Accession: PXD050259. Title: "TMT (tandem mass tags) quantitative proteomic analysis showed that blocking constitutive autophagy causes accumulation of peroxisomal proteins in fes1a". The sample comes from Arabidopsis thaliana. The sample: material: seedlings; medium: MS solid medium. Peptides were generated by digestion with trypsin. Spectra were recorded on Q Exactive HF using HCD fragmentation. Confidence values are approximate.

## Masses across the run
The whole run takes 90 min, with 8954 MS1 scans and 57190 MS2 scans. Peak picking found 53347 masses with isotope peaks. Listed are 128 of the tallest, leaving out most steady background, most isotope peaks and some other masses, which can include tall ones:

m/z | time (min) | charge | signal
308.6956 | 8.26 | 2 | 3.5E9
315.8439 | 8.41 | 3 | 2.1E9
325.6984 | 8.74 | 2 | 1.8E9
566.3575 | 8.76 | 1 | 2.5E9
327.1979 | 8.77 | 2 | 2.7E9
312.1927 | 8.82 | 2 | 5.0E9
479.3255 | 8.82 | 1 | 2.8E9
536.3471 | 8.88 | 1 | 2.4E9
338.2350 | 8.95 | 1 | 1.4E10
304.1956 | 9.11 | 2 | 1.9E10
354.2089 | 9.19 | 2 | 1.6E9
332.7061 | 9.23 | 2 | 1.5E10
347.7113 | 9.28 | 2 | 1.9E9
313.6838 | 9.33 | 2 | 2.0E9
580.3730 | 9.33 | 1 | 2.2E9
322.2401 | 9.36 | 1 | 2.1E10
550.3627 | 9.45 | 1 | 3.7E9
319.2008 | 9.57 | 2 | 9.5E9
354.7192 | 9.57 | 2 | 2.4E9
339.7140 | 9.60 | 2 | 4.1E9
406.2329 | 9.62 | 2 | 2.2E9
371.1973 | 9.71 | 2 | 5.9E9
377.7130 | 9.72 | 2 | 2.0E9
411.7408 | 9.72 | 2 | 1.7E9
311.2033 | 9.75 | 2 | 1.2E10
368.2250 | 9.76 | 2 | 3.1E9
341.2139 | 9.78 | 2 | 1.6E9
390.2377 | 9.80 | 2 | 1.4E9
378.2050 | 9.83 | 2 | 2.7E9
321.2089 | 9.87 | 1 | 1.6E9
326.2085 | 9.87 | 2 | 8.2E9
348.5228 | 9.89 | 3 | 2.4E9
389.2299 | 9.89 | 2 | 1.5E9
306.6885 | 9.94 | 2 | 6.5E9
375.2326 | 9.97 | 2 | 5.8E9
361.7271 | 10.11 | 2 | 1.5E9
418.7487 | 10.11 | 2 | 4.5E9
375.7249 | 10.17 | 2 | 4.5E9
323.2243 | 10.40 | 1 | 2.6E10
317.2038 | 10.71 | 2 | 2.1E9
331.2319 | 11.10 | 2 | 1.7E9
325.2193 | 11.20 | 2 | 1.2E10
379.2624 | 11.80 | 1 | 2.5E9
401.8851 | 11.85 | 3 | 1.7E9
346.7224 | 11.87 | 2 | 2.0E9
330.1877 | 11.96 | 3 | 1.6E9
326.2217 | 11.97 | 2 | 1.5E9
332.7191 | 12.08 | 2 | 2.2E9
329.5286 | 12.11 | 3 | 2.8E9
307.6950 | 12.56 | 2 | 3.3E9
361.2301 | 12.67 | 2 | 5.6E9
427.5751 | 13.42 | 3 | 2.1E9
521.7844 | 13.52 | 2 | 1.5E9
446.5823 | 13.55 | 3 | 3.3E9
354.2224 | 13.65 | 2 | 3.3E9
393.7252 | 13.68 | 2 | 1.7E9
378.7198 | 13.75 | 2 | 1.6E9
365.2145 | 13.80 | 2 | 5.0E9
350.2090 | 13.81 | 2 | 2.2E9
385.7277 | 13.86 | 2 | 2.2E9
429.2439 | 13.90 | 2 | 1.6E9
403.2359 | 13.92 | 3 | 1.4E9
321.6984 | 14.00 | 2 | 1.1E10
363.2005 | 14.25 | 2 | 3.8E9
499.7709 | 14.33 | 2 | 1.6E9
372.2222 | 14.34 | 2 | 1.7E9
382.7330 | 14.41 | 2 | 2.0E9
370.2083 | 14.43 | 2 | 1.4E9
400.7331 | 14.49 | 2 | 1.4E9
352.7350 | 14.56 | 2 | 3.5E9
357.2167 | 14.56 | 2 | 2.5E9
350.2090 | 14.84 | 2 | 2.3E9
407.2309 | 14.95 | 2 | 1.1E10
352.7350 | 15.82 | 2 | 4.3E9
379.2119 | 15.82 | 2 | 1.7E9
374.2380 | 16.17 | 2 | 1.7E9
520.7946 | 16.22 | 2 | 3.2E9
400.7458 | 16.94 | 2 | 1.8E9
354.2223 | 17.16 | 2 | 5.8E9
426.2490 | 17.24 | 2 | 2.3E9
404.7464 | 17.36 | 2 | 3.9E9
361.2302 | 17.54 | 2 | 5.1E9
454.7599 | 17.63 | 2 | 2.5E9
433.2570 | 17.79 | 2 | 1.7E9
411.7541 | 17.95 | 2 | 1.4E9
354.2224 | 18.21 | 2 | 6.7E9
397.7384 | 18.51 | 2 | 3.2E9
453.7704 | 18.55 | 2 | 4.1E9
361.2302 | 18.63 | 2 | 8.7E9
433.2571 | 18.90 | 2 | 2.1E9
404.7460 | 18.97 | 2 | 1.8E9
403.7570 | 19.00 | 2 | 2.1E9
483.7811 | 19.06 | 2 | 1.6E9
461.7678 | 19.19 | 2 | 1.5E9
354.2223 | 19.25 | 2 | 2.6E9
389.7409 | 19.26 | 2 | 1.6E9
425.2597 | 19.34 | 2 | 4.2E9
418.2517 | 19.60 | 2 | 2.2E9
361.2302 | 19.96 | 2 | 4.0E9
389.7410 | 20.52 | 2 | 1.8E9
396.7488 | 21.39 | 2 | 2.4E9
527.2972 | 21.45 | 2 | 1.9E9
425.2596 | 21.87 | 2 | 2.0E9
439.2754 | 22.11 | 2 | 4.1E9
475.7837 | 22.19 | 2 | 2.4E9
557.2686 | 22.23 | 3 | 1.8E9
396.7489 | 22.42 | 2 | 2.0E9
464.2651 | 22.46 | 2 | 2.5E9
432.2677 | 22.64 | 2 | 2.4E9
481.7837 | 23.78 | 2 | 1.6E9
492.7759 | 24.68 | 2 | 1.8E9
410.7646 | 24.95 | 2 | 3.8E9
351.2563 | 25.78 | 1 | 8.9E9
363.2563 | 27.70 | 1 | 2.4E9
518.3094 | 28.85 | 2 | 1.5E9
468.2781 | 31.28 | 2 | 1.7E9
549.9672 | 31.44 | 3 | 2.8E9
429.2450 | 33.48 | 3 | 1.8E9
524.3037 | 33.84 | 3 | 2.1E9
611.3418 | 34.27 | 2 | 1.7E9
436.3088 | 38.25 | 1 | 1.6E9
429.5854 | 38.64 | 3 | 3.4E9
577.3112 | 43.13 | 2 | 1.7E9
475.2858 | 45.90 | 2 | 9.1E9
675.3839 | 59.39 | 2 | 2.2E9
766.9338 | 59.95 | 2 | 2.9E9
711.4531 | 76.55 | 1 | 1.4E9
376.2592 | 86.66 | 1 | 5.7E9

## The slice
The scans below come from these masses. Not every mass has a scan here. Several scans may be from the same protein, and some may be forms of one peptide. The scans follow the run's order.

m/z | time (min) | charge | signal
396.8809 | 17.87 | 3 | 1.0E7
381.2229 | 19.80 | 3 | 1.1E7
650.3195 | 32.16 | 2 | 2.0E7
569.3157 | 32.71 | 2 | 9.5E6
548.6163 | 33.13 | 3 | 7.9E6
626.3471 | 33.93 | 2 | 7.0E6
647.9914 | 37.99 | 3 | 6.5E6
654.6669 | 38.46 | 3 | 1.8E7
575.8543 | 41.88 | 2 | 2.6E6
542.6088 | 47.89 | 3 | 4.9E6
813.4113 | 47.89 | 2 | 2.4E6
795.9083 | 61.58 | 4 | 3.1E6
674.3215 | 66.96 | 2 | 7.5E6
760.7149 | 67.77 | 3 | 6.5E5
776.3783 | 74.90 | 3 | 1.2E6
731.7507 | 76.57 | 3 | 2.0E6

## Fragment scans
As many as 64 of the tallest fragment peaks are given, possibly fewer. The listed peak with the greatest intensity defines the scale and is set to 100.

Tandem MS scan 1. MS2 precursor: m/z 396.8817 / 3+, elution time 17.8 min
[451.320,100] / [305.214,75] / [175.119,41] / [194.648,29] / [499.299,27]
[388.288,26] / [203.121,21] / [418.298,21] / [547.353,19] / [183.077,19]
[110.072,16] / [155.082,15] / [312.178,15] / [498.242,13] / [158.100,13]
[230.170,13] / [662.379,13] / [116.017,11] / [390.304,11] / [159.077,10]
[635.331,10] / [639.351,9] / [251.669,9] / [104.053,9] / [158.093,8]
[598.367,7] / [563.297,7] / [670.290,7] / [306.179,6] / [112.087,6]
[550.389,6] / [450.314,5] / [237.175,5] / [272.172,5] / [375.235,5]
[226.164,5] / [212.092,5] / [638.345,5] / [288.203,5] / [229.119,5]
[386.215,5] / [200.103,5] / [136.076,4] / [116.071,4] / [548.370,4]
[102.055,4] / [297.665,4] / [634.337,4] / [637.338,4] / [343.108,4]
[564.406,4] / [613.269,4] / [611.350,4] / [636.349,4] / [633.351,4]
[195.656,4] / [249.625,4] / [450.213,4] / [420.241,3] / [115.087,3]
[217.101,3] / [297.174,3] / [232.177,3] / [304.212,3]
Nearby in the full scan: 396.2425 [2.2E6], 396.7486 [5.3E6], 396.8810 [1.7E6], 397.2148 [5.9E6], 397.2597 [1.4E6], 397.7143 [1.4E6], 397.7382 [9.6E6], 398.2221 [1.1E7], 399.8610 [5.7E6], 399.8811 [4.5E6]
Peak annotations: y1 +R 175.119 | y2 +H 312.178 | y4 +GE 498.242 | y4^2 249.625 | y5 +D 613.269 | y6 +G 670.290 | b1 +(+304.21)-L 418.298 | y1-NH3 158.093 | a1 390.304 | a3 548.370 | immonium E 102.055 | immonium H 110.072 | immonium R-NH3 112.087 | intact tag 305.214
Leading candidate: (+304.21)-LTGDGEHR
Estimated confidence: secure
From: Enoyl-CoA delta isomerase 1, peroxisomal (ECI1, O04469) (or a close relative)

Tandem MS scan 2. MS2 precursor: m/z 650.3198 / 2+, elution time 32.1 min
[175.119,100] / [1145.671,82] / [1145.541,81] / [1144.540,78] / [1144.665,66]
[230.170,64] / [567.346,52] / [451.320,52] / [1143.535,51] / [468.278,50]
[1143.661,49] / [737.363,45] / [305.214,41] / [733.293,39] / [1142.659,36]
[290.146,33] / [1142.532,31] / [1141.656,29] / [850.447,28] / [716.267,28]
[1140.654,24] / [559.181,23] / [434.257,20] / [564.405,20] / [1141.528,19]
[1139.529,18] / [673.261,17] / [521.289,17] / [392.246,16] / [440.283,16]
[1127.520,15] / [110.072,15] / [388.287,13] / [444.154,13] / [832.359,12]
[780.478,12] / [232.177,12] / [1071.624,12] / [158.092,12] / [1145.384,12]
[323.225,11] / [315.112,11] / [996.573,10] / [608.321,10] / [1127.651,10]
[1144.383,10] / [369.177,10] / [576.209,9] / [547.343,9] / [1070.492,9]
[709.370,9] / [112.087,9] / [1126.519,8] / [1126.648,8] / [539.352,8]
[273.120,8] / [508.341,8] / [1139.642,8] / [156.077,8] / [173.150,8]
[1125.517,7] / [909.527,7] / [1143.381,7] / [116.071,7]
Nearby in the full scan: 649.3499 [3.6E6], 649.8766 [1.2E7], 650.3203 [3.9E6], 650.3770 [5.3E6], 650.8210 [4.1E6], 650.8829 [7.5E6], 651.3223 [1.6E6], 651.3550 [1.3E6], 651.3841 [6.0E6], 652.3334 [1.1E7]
Peak annotations: y1 +R 175.119 | y2 +D 290.146 | y6 733.293 | y7 +V 832.359 | b1 +(+304.21)-Y 468.278 | b2 +V 567.346 | b7 1125.517 | y1-NH3 158.092 | y2-NH3 273.120 | y6-NH3 716.267 | a1 440.283 | a2 539.352 | internal PGC(+57.02) 315.112 | internal PGC(+57.02)E 444.154 | internal PGC(+57.02)ED 559.181 | immonium R-NH3 112.087 | intact tag 305.214 | b7 isotope 1126.519
Leading candidate: (+304.21)-YVPGC(+57.02)EDR
Estimated confidence: probable
From: Beta-glucosidase 21 (BGLU21, Q9C525)

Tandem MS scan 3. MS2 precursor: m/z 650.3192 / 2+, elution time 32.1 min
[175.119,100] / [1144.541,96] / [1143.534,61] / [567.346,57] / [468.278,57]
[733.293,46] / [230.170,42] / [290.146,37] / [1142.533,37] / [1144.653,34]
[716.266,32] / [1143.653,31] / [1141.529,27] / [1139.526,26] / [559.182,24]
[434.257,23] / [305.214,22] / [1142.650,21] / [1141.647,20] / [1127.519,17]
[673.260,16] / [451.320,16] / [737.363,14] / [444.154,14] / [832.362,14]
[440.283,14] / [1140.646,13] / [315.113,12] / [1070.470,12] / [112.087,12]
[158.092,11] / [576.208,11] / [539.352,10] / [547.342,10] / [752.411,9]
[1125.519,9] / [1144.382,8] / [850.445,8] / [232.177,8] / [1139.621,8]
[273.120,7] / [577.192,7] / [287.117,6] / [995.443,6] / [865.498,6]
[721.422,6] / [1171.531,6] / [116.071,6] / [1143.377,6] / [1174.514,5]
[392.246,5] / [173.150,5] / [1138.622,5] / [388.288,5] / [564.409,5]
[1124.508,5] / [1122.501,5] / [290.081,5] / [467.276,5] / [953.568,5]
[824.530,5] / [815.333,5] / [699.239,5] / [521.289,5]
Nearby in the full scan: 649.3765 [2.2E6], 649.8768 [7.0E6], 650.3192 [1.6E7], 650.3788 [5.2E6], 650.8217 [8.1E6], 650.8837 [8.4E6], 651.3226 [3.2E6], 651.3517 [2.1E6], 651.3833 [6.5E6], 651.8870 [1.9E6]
Same precursor as scan 2 and at about the same time. The peaks in common include that scan's b1, b2, b7, y1, y2, y6 and y7.
Peak annotations: y1 +R 175.119 | y2 +D 290.146 | y6 733.293 | y7 +V 832.362 | b1 +(+304.21)-Y 468.278 | b2 +V 567.346 | b4 +PG 721.422 | b7 +C(+57.02)ED 1125.519 | y1-NH3 158.092 | y2-NH3 273.120 | y6-NH3 716.266 | y7-NH3 815.333 | a1 440.283 | a2 539.352 | internal PGC(+57.02) 315.113 | internal PGC(+57.02)E 444.154 | internal PGC(+57.02)ED 559.182 | immonium R-NH3 112.087 | intact tag 305.214
Leading candidate: (+304.21)-YVPGC(+57.02)EDR
Estimated confidence: secure
From: Beta-glucosidase 21 (BGLU21, Q9C525)

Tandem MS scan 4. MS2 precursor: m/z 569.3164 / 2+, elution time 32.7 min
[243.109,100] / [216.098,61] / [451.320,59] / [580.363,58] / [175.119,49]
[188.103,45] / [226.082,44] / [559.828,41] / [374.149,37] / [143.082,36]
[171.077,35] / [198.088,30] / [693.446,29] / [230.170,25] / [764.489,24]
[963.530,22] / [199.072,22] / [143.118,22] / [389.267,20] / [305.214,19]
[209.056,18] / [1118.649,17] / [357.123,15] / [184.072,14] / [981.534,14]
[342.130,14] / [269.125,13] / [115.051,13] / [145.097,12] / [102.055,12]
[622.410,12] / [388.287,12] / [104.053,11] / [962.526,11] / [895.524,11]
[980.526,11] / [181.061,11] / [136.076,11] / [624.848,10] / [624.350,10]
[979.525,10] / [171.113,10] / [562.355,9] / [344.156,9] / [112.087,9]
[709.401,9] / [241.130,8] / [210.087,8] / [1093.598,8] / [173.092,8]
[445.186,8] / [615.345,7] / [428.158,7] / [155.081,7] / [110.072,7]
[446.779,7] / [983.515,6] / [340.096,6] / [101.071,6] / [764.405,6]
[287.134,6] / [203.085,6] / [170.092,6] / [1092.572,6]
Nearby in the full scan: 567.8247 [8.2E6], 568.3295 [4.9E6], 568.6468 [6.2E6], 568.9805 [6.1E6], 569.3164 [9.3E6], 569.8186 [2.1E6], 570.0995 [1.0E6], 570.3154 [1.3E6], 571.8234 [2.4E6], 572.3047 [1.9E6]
Peak annotations: y1 +K(+304.21) 451.320 | y2 +E 580.363 | y3 +I 693.446 | y4 +A 764.489 | y5 +M 895.524 | b2 +NQ 243.109 | b3 +M 374.149 | b4 +A 445.186 | y2-H2O 562.355 | b2-NH3 226.082 | b3-NH3 357.123 | b4-NH3 428.158 | immonium Q 101.071 | immonium E 102.055 | immonium M 104.053 | intact tag 305.214
Leading candidate: NQMAIEK(+304.21)
Estimated confidence: secure
From: Elongation factor Ts, mitochondrial (EFTS, Q5XF75)

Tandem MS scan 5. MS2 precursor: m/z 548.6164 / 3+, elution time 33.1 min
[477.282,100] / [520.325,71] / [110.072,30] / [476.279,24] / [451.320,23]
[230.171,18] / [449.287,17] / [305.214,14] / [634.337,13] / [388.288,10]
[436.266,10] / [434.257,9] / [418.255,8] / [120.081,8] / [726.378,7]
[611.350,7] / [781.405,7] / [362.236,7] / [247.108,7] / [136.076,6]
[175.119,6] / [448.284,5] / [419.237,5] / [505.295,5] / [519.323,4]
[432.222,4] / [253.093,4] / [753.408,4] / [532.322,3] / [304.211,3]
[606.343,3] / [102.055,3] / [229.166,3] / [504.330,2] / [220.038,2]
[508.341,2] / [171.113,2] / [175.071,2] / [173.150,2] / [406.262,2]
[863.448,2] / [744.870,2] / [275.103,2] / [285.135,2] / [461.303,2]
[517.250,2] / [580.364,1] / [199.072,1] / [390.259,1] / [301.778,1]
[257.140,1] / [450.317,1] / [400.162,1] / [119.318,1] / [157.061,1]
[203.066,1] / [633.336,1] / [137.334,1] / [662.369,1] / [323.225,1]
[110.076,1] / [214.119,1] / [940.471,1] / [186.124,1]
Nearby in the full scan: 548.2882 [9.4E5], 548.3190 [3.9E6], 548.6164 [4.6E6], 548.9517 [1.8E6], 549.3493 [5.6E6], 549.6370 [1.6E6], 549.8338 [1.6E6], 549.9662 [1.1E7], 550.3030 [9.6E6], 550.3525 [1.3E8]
Peak annotations: y1 +K(+304.21) 451.320 | y2 +C(+57.02) 611.350 | y3 +D 726.378 | y4^2 +H 432.222 | b1 +(+304.21)-E 434.257 | b2 +A 505.295 | b3 +E 634.337 | b4 +F 781.405 | b6^2 +HD 517.250 | a1 406.262 | a3 606.343 | a4 753.408 | internal FHD 400.162 | immonium E 102.055 | immonium H 110.072 | immonium F 120.081 | intact tag 305.214
Leading candidate: (+304.21)-EAEFHDC(+57.02)K(+304.21)
Estimated confidence: secure
From: Chaperonin 60 subunit beta 4, chloroplastic (CPN60B4, Q9C667)

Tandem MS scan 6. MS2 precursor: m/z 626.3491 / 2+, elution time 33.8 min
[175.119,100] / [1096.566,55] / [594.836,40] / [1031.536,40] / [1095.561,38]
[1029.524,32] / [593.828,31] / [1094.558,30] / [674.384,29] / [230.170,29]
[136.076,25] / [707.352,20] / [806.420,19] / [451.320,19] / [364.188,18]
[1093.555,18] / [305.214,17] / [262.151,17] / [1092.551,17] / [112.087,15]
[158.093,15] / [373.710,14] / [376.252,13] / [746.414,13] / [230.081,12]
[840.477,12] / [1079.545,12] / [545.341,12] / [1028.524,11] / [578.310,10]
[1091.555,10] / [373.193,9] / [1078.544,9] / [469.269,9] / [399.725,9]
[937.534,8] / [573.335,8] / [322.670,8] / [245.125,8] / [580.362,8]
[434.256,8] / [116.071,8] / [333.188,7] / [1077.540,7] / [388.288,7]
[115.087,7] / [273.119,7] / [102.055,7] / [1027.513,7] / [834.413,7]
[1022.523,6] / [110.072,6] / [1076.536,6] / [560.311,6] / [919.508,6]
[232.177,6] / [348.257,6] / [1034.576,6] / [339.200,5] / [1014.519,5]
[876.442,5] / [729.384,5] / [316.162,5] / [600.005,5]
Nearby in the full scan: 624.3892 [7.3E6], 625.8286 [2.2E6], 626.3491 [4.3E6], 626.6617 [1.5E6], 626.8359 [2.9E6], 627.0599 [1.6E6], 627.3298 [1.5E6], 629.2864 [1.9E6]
Peak annotations: y1 +R 175.119 | y2 +S 262.151 | y3 +A 333.188 | y5 +VL 545.341 | y6 +E 674.384 | y8 +SD 876.442 | b1 +(+304.21)-A 376.252 | b3 +SD 578.310 | b4 +E 707.352 | b5 +V 806.420 | b6 +L 919.508 | y1-NH3 158.093 | y2-NH3 245.125 | y3-NH3 316.162 | a1 348.257 | immonium E 102.055 | immonium R-NH3 112.087 | intact tag 305.214
Leading candidate: (+304.21)-ASDEVLASR
Estimated confidence: secure
From: Nuclear pore complex protein NUP50A (NUP50A, Q9C829)

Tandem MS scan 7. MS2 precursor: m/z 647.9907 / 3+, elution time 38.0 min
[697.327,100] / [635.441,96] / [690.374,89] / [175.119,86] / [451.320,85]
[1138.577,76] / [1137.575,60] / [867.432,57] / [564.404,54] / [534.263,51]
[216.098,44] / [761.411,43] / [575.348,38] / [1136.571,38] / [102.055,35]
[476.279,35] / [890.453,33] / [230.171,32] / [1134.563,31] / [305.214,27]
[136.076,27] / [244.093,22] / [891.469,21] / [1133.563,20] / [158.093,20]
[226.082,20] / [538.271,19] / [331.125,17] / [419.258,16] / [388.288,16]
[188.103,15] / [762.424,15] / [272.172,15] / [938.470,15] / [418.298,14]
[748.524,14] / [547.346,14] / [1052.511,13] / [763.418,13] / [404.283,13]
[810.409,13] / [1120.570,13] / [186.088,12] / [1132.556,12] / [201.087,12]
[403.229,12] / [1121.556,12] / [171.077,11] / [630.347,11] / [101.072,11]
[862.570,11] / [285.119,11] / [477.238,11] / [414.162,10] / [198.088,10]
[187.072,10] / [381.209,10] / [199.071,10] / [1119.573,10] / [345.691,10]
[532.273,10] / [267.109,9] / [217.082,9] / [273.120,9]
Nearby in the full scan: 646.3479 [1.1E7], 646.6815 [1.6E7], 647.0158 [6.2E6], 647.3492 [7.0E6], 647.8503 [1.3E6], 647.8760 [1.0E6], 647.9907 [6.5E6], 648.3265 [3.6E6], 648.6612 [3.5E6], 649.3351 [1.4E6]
Peak annotations: y1 +R 175.119 | y4 +SQS 477.238 | y5 +G 534.263 | y6 +Y 697.327 | y7 +I 810.409 | y8 +G 867.432 | y9 +A 938.470 | y10 +N 1052.511 | b1 +(+304.21)-N 419.258 | b2 +G 476.279 | b3 +V 575.348 | b4 +D 690.374 | b5 +A 761.411 | b6 +E 890.453 | b9 +NAG 1132.556 | y1-NH3 158.093 | internal GSQ 273.120 | immonium Q 101.072 | immonium E 102.055 | immonium Y 136.076 | intact tag 305.214
Leading candidate: (+304.21)-NGVDAENAGIYGSQSR
Estimated confidence: secure
From: Protein LHCP TRANSLOCATION DEFECT (LTD, Q8VY88)

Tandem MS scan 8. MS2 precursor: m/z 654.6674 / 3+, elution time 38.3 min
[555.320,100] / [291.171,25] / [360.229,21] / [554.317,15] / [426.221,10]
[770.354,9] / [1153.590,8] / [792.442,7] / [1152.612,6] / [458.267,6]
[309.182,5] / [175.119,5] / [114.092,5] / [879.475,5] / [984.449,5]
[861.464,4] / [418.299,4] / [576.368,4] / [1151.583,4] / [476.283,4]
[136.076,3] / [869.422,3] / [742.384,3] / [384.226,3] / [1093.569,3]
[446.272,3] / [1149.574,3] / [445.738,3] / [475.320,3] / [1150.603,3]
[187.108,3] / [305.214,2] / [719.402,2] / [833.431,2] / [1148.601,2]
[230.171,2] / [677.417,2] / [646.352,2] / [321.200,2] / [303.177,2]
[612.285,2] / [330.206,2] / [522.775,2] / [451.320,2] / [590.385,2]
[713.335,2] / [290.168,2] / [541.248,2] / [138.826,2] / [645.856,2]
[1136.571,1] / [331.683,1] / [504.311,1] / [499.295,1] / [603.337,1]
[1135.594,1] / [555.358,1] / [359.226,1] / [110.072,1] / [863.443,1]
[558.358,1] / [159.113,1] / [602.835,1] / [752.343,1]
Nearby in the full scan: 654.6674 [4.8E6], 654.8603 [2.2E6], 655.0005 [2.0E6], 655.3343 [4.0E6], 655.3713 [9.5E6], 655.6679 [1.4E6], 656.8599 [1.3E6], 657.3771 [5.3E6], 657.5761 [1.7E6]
Peak annotations: y1 +R 175.119 | y3 +HN 426.221 | y4 +D 541.248 | y5 +A 612.285 | y6 +T 713.335 | y7 +G 770.354 | y8 +V 869.422 | y9 +D 984.449 | b1 +(+304.21)-L 418.299 | b2 +G 475.320 | b3 +T 576.368 | b4 +T 677.417 | b5 +D 792.442 | b6 +S 879.475 | b8 +VD 1093.569 | y7-H2O 752.343 | b3-H2O 558.358 | b6-H2O 861.464 | immonium H 110.072 | intact tag 305.214
Leading candidate: (+304.21)-LGTTDSVDVGTADHNR
Estimated confidence: secure
From: Beta-glucosidase 21 (BGLU21, Q9C525)

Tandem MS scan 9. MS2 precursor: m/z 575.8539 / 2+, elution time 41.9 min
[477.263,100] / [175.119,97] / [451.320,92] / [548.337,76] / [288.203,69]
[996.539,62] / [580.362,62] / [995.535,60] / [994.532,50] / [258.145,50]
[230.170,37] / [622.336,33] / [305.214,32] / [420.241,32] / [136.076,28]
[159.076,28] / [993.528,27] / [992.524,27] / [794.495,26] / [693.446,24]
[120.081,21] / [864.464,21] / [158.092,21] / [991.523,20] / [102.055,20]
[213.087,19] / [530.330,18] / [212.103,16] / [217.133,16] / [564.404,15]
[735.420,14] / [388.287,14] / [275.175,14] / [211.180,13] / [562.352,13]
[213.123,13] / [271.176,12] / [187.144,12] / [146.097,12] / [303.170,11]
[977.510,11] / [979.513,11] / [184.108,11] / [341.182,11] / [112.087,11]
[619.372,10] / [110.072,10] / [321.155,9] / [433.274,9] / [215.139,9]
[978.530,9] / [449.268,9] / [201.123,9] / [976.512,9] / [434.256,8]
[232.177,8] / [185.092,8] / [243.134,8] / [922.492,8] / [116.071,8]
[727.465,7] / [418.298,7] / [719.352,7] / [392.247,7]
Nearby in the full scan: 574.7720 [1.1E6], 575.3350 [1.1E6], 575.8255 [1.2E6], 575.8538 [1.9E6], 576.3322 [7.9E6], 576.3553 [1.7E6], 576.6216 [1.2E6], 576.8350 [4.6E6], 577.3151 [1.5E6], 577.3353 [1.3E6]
Peak annotations: y1 +K(+304.21) 451.320 | y2 +E 580.362 | y3 +I 693.446 | y4 +T 794.495 | b2 +TG 159.076 | b3 +V 258.145 | y2-H2O 562.352 | immonium E 102.055 | intact tag 305.214
Leading candidate: TGVVTIEK(+304.21)
Estimated confidence: secure
From: Chaperonin 60 subunit beta 4, chloroplastic (CPN60B4, Q9C667)

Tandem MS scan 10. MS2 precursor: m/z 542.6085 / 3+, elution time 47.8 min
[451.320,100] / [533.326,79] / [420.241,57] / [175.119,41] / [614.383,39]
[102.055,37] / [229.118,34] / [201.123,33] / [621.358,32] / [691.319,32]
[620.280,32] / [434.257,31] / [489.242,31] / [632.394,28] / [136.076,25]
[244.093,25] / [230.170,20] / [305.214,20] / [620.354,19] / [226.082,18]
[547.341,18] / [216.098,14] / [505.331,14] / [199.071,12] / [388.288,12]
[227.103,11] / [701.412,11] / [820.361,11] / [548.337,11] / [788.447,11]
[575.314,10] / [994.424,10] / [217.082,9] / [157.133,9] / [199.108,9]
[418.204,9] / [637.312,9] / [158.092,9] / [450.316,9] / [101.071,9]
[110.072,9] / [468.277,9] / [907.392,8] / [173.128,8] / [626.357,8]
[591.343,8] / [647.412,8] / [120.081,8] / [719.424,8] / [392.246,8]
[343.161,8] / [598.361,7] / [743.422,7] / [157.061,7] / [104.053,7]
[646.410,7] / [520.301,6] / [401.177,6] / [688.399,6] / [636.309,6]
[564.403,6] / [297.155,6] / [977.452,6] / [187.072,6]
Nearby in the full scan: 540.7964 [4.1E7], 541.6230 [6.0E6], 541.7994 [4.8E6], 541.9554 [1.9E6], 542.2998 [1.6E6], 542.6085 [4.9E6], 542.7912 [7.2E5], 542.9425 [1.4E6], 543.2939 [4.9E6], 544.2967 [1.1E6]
Peak annotations: y1 +R 175.119 | y3 +NE 418.204 | y4 +A 489.242 | y5 +M 620.280 | y6 +A 691.319 | y7 +E 820.361 | y8 +S 907.392 | y9 +S 994.424 | b1 +(+304.21)-D 420.241 | b2 +L 533.326 | b3 +V 632.394 | b4 +S 719.424 | y1-NH3 158.092 | y3-NH3 401.177 | b3-H2O 614.383 | b4-H2O 701.412 | b5-H2O 788.447 | a1 392.246 | a2 505.331 | internal SE-H2O 199.071 | internal NE-CO 216.098 | internal SE 217.082 | internal NE-H2O 226.082 | internal NE 244.093 | immonium E 102.055 | immonium M 104.053 | intact tag 305.214
Leading candidate: (+304.21)-DLVSSEAMANER
Estimated confidence: secure
From: Elongation factor Ts, mitochondrial (EFTS, Q5XF75)

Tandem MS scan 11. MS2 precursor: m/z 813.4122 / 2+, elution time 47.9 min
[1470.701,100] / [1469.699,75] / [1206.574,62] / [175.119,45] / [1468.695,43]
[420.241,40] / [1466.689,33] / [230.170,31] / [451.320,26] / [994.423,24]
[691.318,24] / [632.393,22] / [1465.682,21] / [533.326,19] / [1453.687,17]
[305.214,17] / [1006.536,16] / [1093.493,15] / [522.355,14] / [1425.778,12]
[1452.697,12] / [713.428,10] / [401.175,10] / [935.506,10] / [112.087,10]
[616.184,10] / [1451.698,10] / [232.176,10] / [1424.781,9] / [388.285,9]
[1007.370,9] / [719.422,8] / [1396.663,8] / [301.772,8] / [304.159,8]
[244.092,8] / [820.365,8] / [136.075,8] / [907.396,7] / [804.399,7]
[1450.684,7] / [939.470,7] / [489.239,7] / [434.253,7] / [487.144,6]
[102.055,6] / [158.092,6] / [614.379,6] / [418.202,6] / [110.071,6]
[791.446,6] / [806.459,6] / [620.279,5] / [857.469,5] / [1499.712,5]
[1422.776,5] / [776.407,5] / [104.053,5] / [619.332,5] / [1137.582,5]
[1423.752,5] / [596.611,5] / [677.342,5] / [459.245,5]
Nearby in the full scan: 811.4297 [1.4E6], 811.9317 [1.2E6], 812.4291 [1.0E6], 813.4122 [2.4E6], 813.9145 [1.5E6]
The same neutral mass as scan 10, in a different charge state and at about the same time. Shared peaks include that scan's y1, y3, y4, y5, y6, y7, y8 and y9.
Peak annotations: y1 +R 175.119 | y2 +E 304.159 | y3 +N 418.202 | y4 +A 489.239 | y5 +M 620.279 | y6 +A 691.318 | y7 +E 820.365 | y8 +S 907.396 | y9 +S 994.423 | y10 +V 1093.493 | y11 +L 1206.574 | b1 +(+304.21)-D 420.241 | b2 +L 533.326 | b3 +V 632.393 | b4 +S 719.422 | b5 +S 806.459 | b6 +E 935.506 | b7 +A 1006.536 | b8 +M 1137.582 | b11 +ANE 1451.698 | y1-NH3 158.092 | y3-NH3 401.175 | b3-H2O 614.379 | precursor-H2O^2 804.399 | immonium E 102.055 | immonium M 104.053 | immonium R-NH3 112.087 | intact tag 305.214 | b11 isotope 1452.697
Leading candidate: (+304.21)-DLVSSEAMANER
Estimated confidence: secure
From: Elongation factor Ts, mitochondrial (EFTS, Q5XF75)

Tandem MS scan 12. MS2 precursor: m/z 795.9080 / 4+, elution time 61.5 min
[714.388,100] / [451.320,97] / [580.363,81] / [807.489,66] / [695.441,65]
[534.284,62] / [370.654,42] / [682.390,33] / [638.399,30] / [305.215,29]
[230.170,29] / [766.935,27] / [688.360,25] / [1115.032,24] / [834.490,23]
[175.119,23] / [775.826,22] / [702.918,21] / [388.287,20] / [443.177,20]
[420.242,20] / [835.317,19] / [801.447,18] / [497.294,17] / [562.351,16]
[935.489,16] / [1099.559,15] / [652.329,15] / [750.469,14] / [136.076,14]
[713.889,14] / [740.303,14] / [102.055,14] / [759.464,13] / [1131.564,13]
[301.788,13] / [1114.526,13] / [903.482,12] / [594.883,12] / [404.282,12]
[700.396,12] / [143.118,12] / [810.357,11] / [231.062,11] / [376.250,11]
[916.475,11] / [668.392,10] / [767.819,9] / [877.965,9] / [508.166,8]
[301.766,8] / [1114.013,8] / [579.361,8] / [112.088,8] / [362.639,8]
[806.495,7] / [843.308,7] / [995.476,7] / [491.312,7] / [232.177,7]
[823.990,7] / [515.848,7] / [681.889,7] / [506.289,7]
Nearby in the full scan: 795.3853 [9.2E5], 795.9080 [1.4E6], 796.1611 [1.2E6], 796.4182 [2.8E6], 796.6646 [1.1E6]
Peak annotations: y1 +K(+304.21) 451.320 | y3^2 +FK(+304.21) 515.848 | y5^2 +GT 594.883 | y6^2 +S 638.399 | y7^2 +E 702.918 | y8^2 +L 759.464 | y9^2 +E 823.990 | b1 +(+304.21)-D 420.242 | b2 +N 534.284 | b4 +PG 688.360 | b5 +L 801.447 | b6 +D 916.475 | a2 506.289 | immonium E 102.055 | intact tag 305.215
Leading candidate: (+304.21)-DNPGLDDDDDSAELESGTFK(+304.21)K(+304.21)
Estimated confidence: secure
From: Nuclear pore complex protein NUP50A (NUP50A, Q9C829)

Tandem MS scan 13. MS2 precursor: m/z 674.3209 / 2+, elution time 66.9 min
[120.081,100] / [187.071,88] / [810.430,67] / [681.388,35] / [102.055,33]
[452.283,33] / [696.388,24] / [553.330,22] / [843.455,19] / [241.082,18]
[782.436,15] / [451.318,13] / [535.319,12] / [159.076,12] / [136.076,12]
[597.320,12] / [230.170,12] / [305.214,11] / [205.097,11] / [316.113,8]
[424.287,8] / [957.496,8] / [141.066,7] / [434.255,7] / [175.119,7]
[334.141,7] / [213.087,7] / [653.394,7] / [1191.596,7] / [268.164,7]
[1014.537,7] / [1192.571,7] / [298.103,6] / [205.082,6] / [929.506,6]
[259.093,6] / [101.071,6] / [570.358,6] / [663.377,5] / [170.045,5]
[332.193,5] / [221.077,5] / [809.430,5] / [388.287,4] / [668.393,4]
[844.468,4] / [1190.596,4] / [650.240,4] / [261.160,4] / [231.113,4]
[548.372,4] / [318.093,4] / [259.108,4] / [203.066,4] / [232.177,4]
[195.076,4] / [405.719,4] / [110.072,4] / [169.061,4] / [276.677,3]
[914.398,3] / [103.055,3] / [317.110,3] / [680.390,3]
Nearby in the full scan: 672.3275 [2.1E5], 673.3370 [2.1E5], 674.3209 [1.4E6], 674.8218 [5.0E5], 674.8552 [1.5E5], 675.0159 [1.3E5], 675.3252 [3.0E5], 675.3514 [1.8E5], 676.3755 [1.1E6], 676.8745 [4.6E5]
Peak annotations: y2 +EG 205.082 | b1 +(+304.21)-F 452.283 | b2 +T 553.330 | b3 +Q 681.388 | b4 +E 810.430 | b5 +F 957.496 | y2-H2O 187.071 | y3-H2O 316.113 | b2-H2O 535.319 | b3-H2O 663.377 | a1 424.287 | a3 653.394 | a4 782.436 | a5 929.506 | internal FG 205.097 | internal EE-H2O 241.082 | internal EE 259.093 | internal EFG 334.141 | immonium Q 101.071 | immonium E 102.055 | immonium F 120.081 | intact tag 305.214
Leading candidate: (+304.21)-FTQEFGEEG
Estimated confidence: probable
From: Protein SUPPRESSOR OF K(+) TRANSPORT GROWTH DEFECT 1 (SKD1, Q9ZNT0)

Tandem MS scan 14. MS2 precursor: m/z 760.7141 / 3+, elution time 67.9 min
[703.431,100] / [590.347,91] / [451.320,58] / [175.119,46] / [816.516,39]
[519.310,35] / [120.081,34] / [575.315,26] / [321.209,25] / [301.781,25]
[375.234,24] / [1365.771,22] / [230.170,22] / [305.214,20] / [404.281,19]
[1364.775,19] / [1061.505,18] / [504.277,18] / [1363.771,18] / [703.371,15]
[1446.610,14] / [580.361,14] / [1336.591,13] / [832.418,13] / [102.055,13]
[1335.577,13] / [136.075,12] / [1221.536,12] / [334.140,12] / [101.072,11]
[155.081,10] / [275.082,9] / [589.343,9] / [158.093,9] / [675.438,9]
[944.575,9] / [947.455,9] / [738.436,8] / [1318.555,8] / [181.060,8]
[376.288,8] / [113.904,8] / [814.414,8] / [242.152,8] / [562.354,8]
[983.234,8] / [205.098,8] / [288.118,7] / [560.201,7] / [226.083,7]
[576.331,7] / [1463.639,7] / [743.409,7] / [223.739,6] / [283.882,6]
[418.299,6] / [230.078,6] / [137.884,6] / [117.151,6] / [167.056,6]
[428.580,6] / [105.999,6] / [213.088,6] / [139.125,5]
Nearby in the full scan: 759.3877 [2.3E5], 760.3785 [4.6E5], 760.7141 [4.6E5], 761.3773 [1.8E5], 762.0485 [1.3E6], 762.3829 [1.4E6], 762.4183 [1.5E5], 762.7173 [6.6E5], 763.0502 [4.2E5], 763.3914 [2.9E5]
Peak annotations: y1 +R 175.119 | y3 +SL 375.234 | y4 +E 504.277 | y5 +A 575.315 | y6 +Q 703.371 | y7 +E 832.418 | y8 +D 947.455 | y11 +NC(+57.02)N 1335.577 | y12 +Q 1463.639 | b1 +(+304.21)-V 404.281 | b2 +D 519.310 | b3 +A 590.347 | b4 +L 703.431 | b5 +L 816.516 | b6 +Q 944.575 | y1-NH3 158.093 | y7-H2O 814.414 | y12-NH3 1446.610 | a1 376.288 | a3 562.354 | a4 675.438 | internal ND 230.078 | internal LQ 242.152 | internal NC(+57.02) 275.082 | internal AES 288.118 | immonium Q 101.072 | immonium E 102.055 | intact tag 305.214 | y11 isotope 1336.591
Leading candidate: (+304.21)-VDALLQNC(+57.02)NDEQAESLR isolated at M+1
Estimated confidence: secure
From: Protein arginine methyltransferase NDUFAF7 (AXX17_At3g31350, A0A178VC13)

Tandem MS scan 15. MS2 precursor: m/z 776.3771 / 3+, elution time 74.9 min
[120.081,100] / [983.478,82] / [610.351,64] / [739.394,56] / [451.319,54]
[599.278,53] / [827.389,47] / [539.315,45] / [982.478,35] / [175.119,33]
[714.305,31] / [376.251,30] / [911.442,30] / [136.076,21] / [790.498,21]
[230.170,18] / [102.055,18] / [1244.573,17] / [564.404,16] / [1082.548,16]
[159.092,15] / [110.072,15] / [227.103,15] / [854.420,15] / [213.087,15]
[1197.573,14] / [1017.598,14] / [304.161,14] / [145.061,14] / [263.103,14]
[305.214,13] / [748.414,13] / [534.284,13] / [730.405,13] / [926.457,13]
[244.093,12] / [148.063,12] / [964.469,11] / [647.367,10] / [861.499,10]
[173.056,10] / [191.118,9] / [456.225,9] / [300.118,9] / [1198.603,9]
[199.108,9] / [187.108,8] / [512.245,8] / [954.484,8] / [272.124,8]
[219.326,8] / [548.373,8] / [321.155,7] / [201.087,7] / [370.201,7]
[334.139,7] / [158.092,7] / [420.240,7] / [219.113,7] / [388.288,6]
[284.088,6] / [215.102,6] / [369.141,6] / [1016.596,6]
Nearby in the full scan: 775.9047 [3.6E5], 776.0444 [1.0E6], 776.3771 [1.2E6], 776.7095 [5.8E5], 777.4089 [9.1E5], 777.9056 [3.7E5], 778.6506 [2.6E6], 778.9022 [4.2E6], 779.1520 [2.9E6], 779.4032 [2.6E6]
Peak annotations: y1 +R 175.119 | y4 +SSY 512.245 | y5 +S 599.278 | y6 +D 714.305 | y7 +L 827.389 | y8 +V 926.457 | y9 +G 983.478 | y10 +V 1082.548 | y11 +D 1197.573 | b1 +(+304.21)-A 376.251 | b2 +Y 539.315 | b3 +A 610.351 | b4 +E 739.394 | b5 +N(+0.98) 854.420 | b6 +G 911.442 | b7 +A 982.478 | b9 +FD 1244.573 | y1-NH3 158.092 | y2-NH3 321.155 | b7-H2O 964.469 | a7 954.484 | internal N(+0.98)G-CO 145.061 | internal N(+0.98)G 173.056 | internal DV-CO 187.108 | internal AF-CO 191.118 | internal AE 201.087 | internal DV 215.102 | internal AF 219.113 | internal N(+0.98)GA 244.093 | internal FD 263.103 | internal DVG 272.124 | internal AFD 334.139 | immonium E 102.055 | immonium F 120.081 | immonium Y 136.076 | intact tag 305.214
Leading candidate: (+304.21)-AYAEN(+0.98)GAFDVGVLDSSSYR isolated at M+1
Estimated confidence: probable
From: Plastidial pyruvate kinase 3, chloroplastic (PKP3, Q93Z53)

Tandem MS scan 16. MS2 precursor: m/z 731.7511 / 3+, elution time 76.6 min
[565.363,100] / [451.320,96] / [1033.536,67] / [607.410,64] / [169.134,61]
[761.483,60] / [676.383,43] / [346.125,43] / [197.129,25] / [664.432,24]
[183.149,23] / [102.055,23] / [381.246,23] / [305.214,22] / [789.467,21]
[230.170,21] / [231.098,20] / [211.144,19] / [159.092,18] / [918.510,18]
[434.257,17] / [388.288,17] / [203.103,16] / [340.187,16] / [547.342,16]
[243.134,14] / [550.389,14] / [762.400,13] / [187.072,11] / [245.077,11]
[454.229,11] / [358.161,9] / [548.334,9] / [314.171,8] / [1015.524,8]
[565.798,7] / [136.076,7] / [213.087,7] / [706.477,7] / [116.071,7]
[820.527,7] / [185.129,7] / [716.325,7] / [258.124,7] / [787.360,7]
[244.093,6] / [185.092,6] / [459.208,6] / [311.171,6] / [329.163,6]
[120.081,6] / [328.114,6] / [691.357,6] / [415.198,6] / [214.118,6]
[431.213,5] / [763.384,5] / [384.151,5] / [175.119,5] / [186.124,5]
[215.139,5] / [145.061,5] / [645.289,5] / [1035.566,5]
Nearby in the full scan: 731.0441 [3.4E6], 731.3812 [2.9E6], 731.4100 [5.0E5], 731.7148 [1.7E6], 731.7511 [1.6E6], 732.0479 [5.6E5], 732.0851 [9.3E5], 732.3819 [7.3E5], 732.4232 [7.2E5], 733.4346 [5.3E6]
Peak annotations: y1 +K(+304.21) 451.320 | y2 +V 550.389 | y3 +G 607.410 | y4 +V 706.477 | y5 +N 820.527 | b1 +(+304.21)-E 434.257 | b2 +I 547.342 | b3 +E 676.383 | b4 +L 789.467 | b5 +E 918.510 | b6 +D 1033.536 | b6-H2O 1015.524 | internal PLE 340.187 | internal LED 358.161 | internal PLEN 454.229 | immonium E 102.055 | intact tag 305.214
Leading candidate: (+304.21)-EIELEDPLENVGVK(+304.21) isolated at M+1
Estimated confidence: secure
From: Chaperonin 60 subunit beta 4, chloroplastic (CPN60B4, Q9C667)

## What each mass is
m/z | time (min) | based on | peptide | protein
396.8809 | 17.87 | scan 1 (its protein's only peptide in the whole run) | (+304.21)-LTGDGEHR | ECI1 (or a close relative) (rests on one peptide)
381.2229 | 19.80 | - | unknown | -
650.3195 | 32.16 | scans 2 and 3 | (+304.21)-YVPGC(+57.02)EDR | BGLU21
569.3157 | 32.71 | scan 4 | NQMAIEK(+304.21) | EFTS
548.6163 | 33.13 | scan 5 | (+304.21)-EAEFHDC(+57.02)K(+304.21) | CPN60B4
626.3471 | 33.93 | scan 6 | (+304.21)-ASDEVLASR | NUP50A
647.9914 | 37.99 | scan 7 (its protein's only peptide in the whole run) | (+304.21)-NGVDAENAGIYGSQSR | LTD (rests on one peptide)
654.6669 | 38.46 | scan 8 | (+304.21)-LGTTDSVDVGTADHNR | BGLU21
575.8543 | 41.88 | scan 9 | TGVVTIEK(+304.21) | CPN60B4
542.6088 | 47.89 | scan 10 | (+304.21)-DLVSSEAMANER | EFTS
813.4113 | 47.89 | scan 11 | (+304.21)-DLVSSEAMANER | EFTS
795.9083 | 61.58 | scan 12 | (+304.21)-DNPGLDDDDDSAELESGTFK(+304.21)K(+304.21) | NUP50A
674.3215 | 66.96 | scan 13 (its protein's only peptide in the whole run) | (+304.21)-FTQEFGEEG | SKD1 (rests on one peptide)
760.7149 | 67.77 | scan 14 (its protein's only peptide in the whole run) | (+304.21)-VDALLQNC(+57.02)NDEQAESLR isolated at M+1 | Protein arginine methyltransferase NDUFAF7 (A0A178VC13) (rests on one peptide)
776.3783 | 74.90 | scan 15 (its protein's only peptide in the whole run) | (+304.21)-AYAEN(+0.98)GAFDVGVLDSSSYR isolated at M+1 | PKP3 (rests on one peptide)
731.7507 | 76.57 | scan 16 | (+304.21)-EIELEDPLENVGVK(+304.21) isolated at M+1 | CPN60B4

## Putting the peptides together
- Scans 2, 3 and 8: 2 peptides of Beta-glucosidase 21 (BGLU21, Q9C525). These scans cover residues 226-233 and 425-440 of its 524 residues.
- Scans 4, 10 and 11: 2 peptides of Elongation factor Ts, mitochondrial (EFTS, Q5XF75). These scans cover residues 294-305 and 318-324 of its 395 residues.
- Scans 5, 9 and 16: 3 peptides of Chaperonin 60 subunit beta 4, chloroplastic (CPN60B4, Q9C667). These scans cover residues 98-111, 210-217 and 250-257 of its 611 residues.
- Scans 6 and 12: 2 peptides of Nuclear pore complex protein NUP50A (NUP50A, Q9C829). These scans cover residues 23-52 of its 440 residues.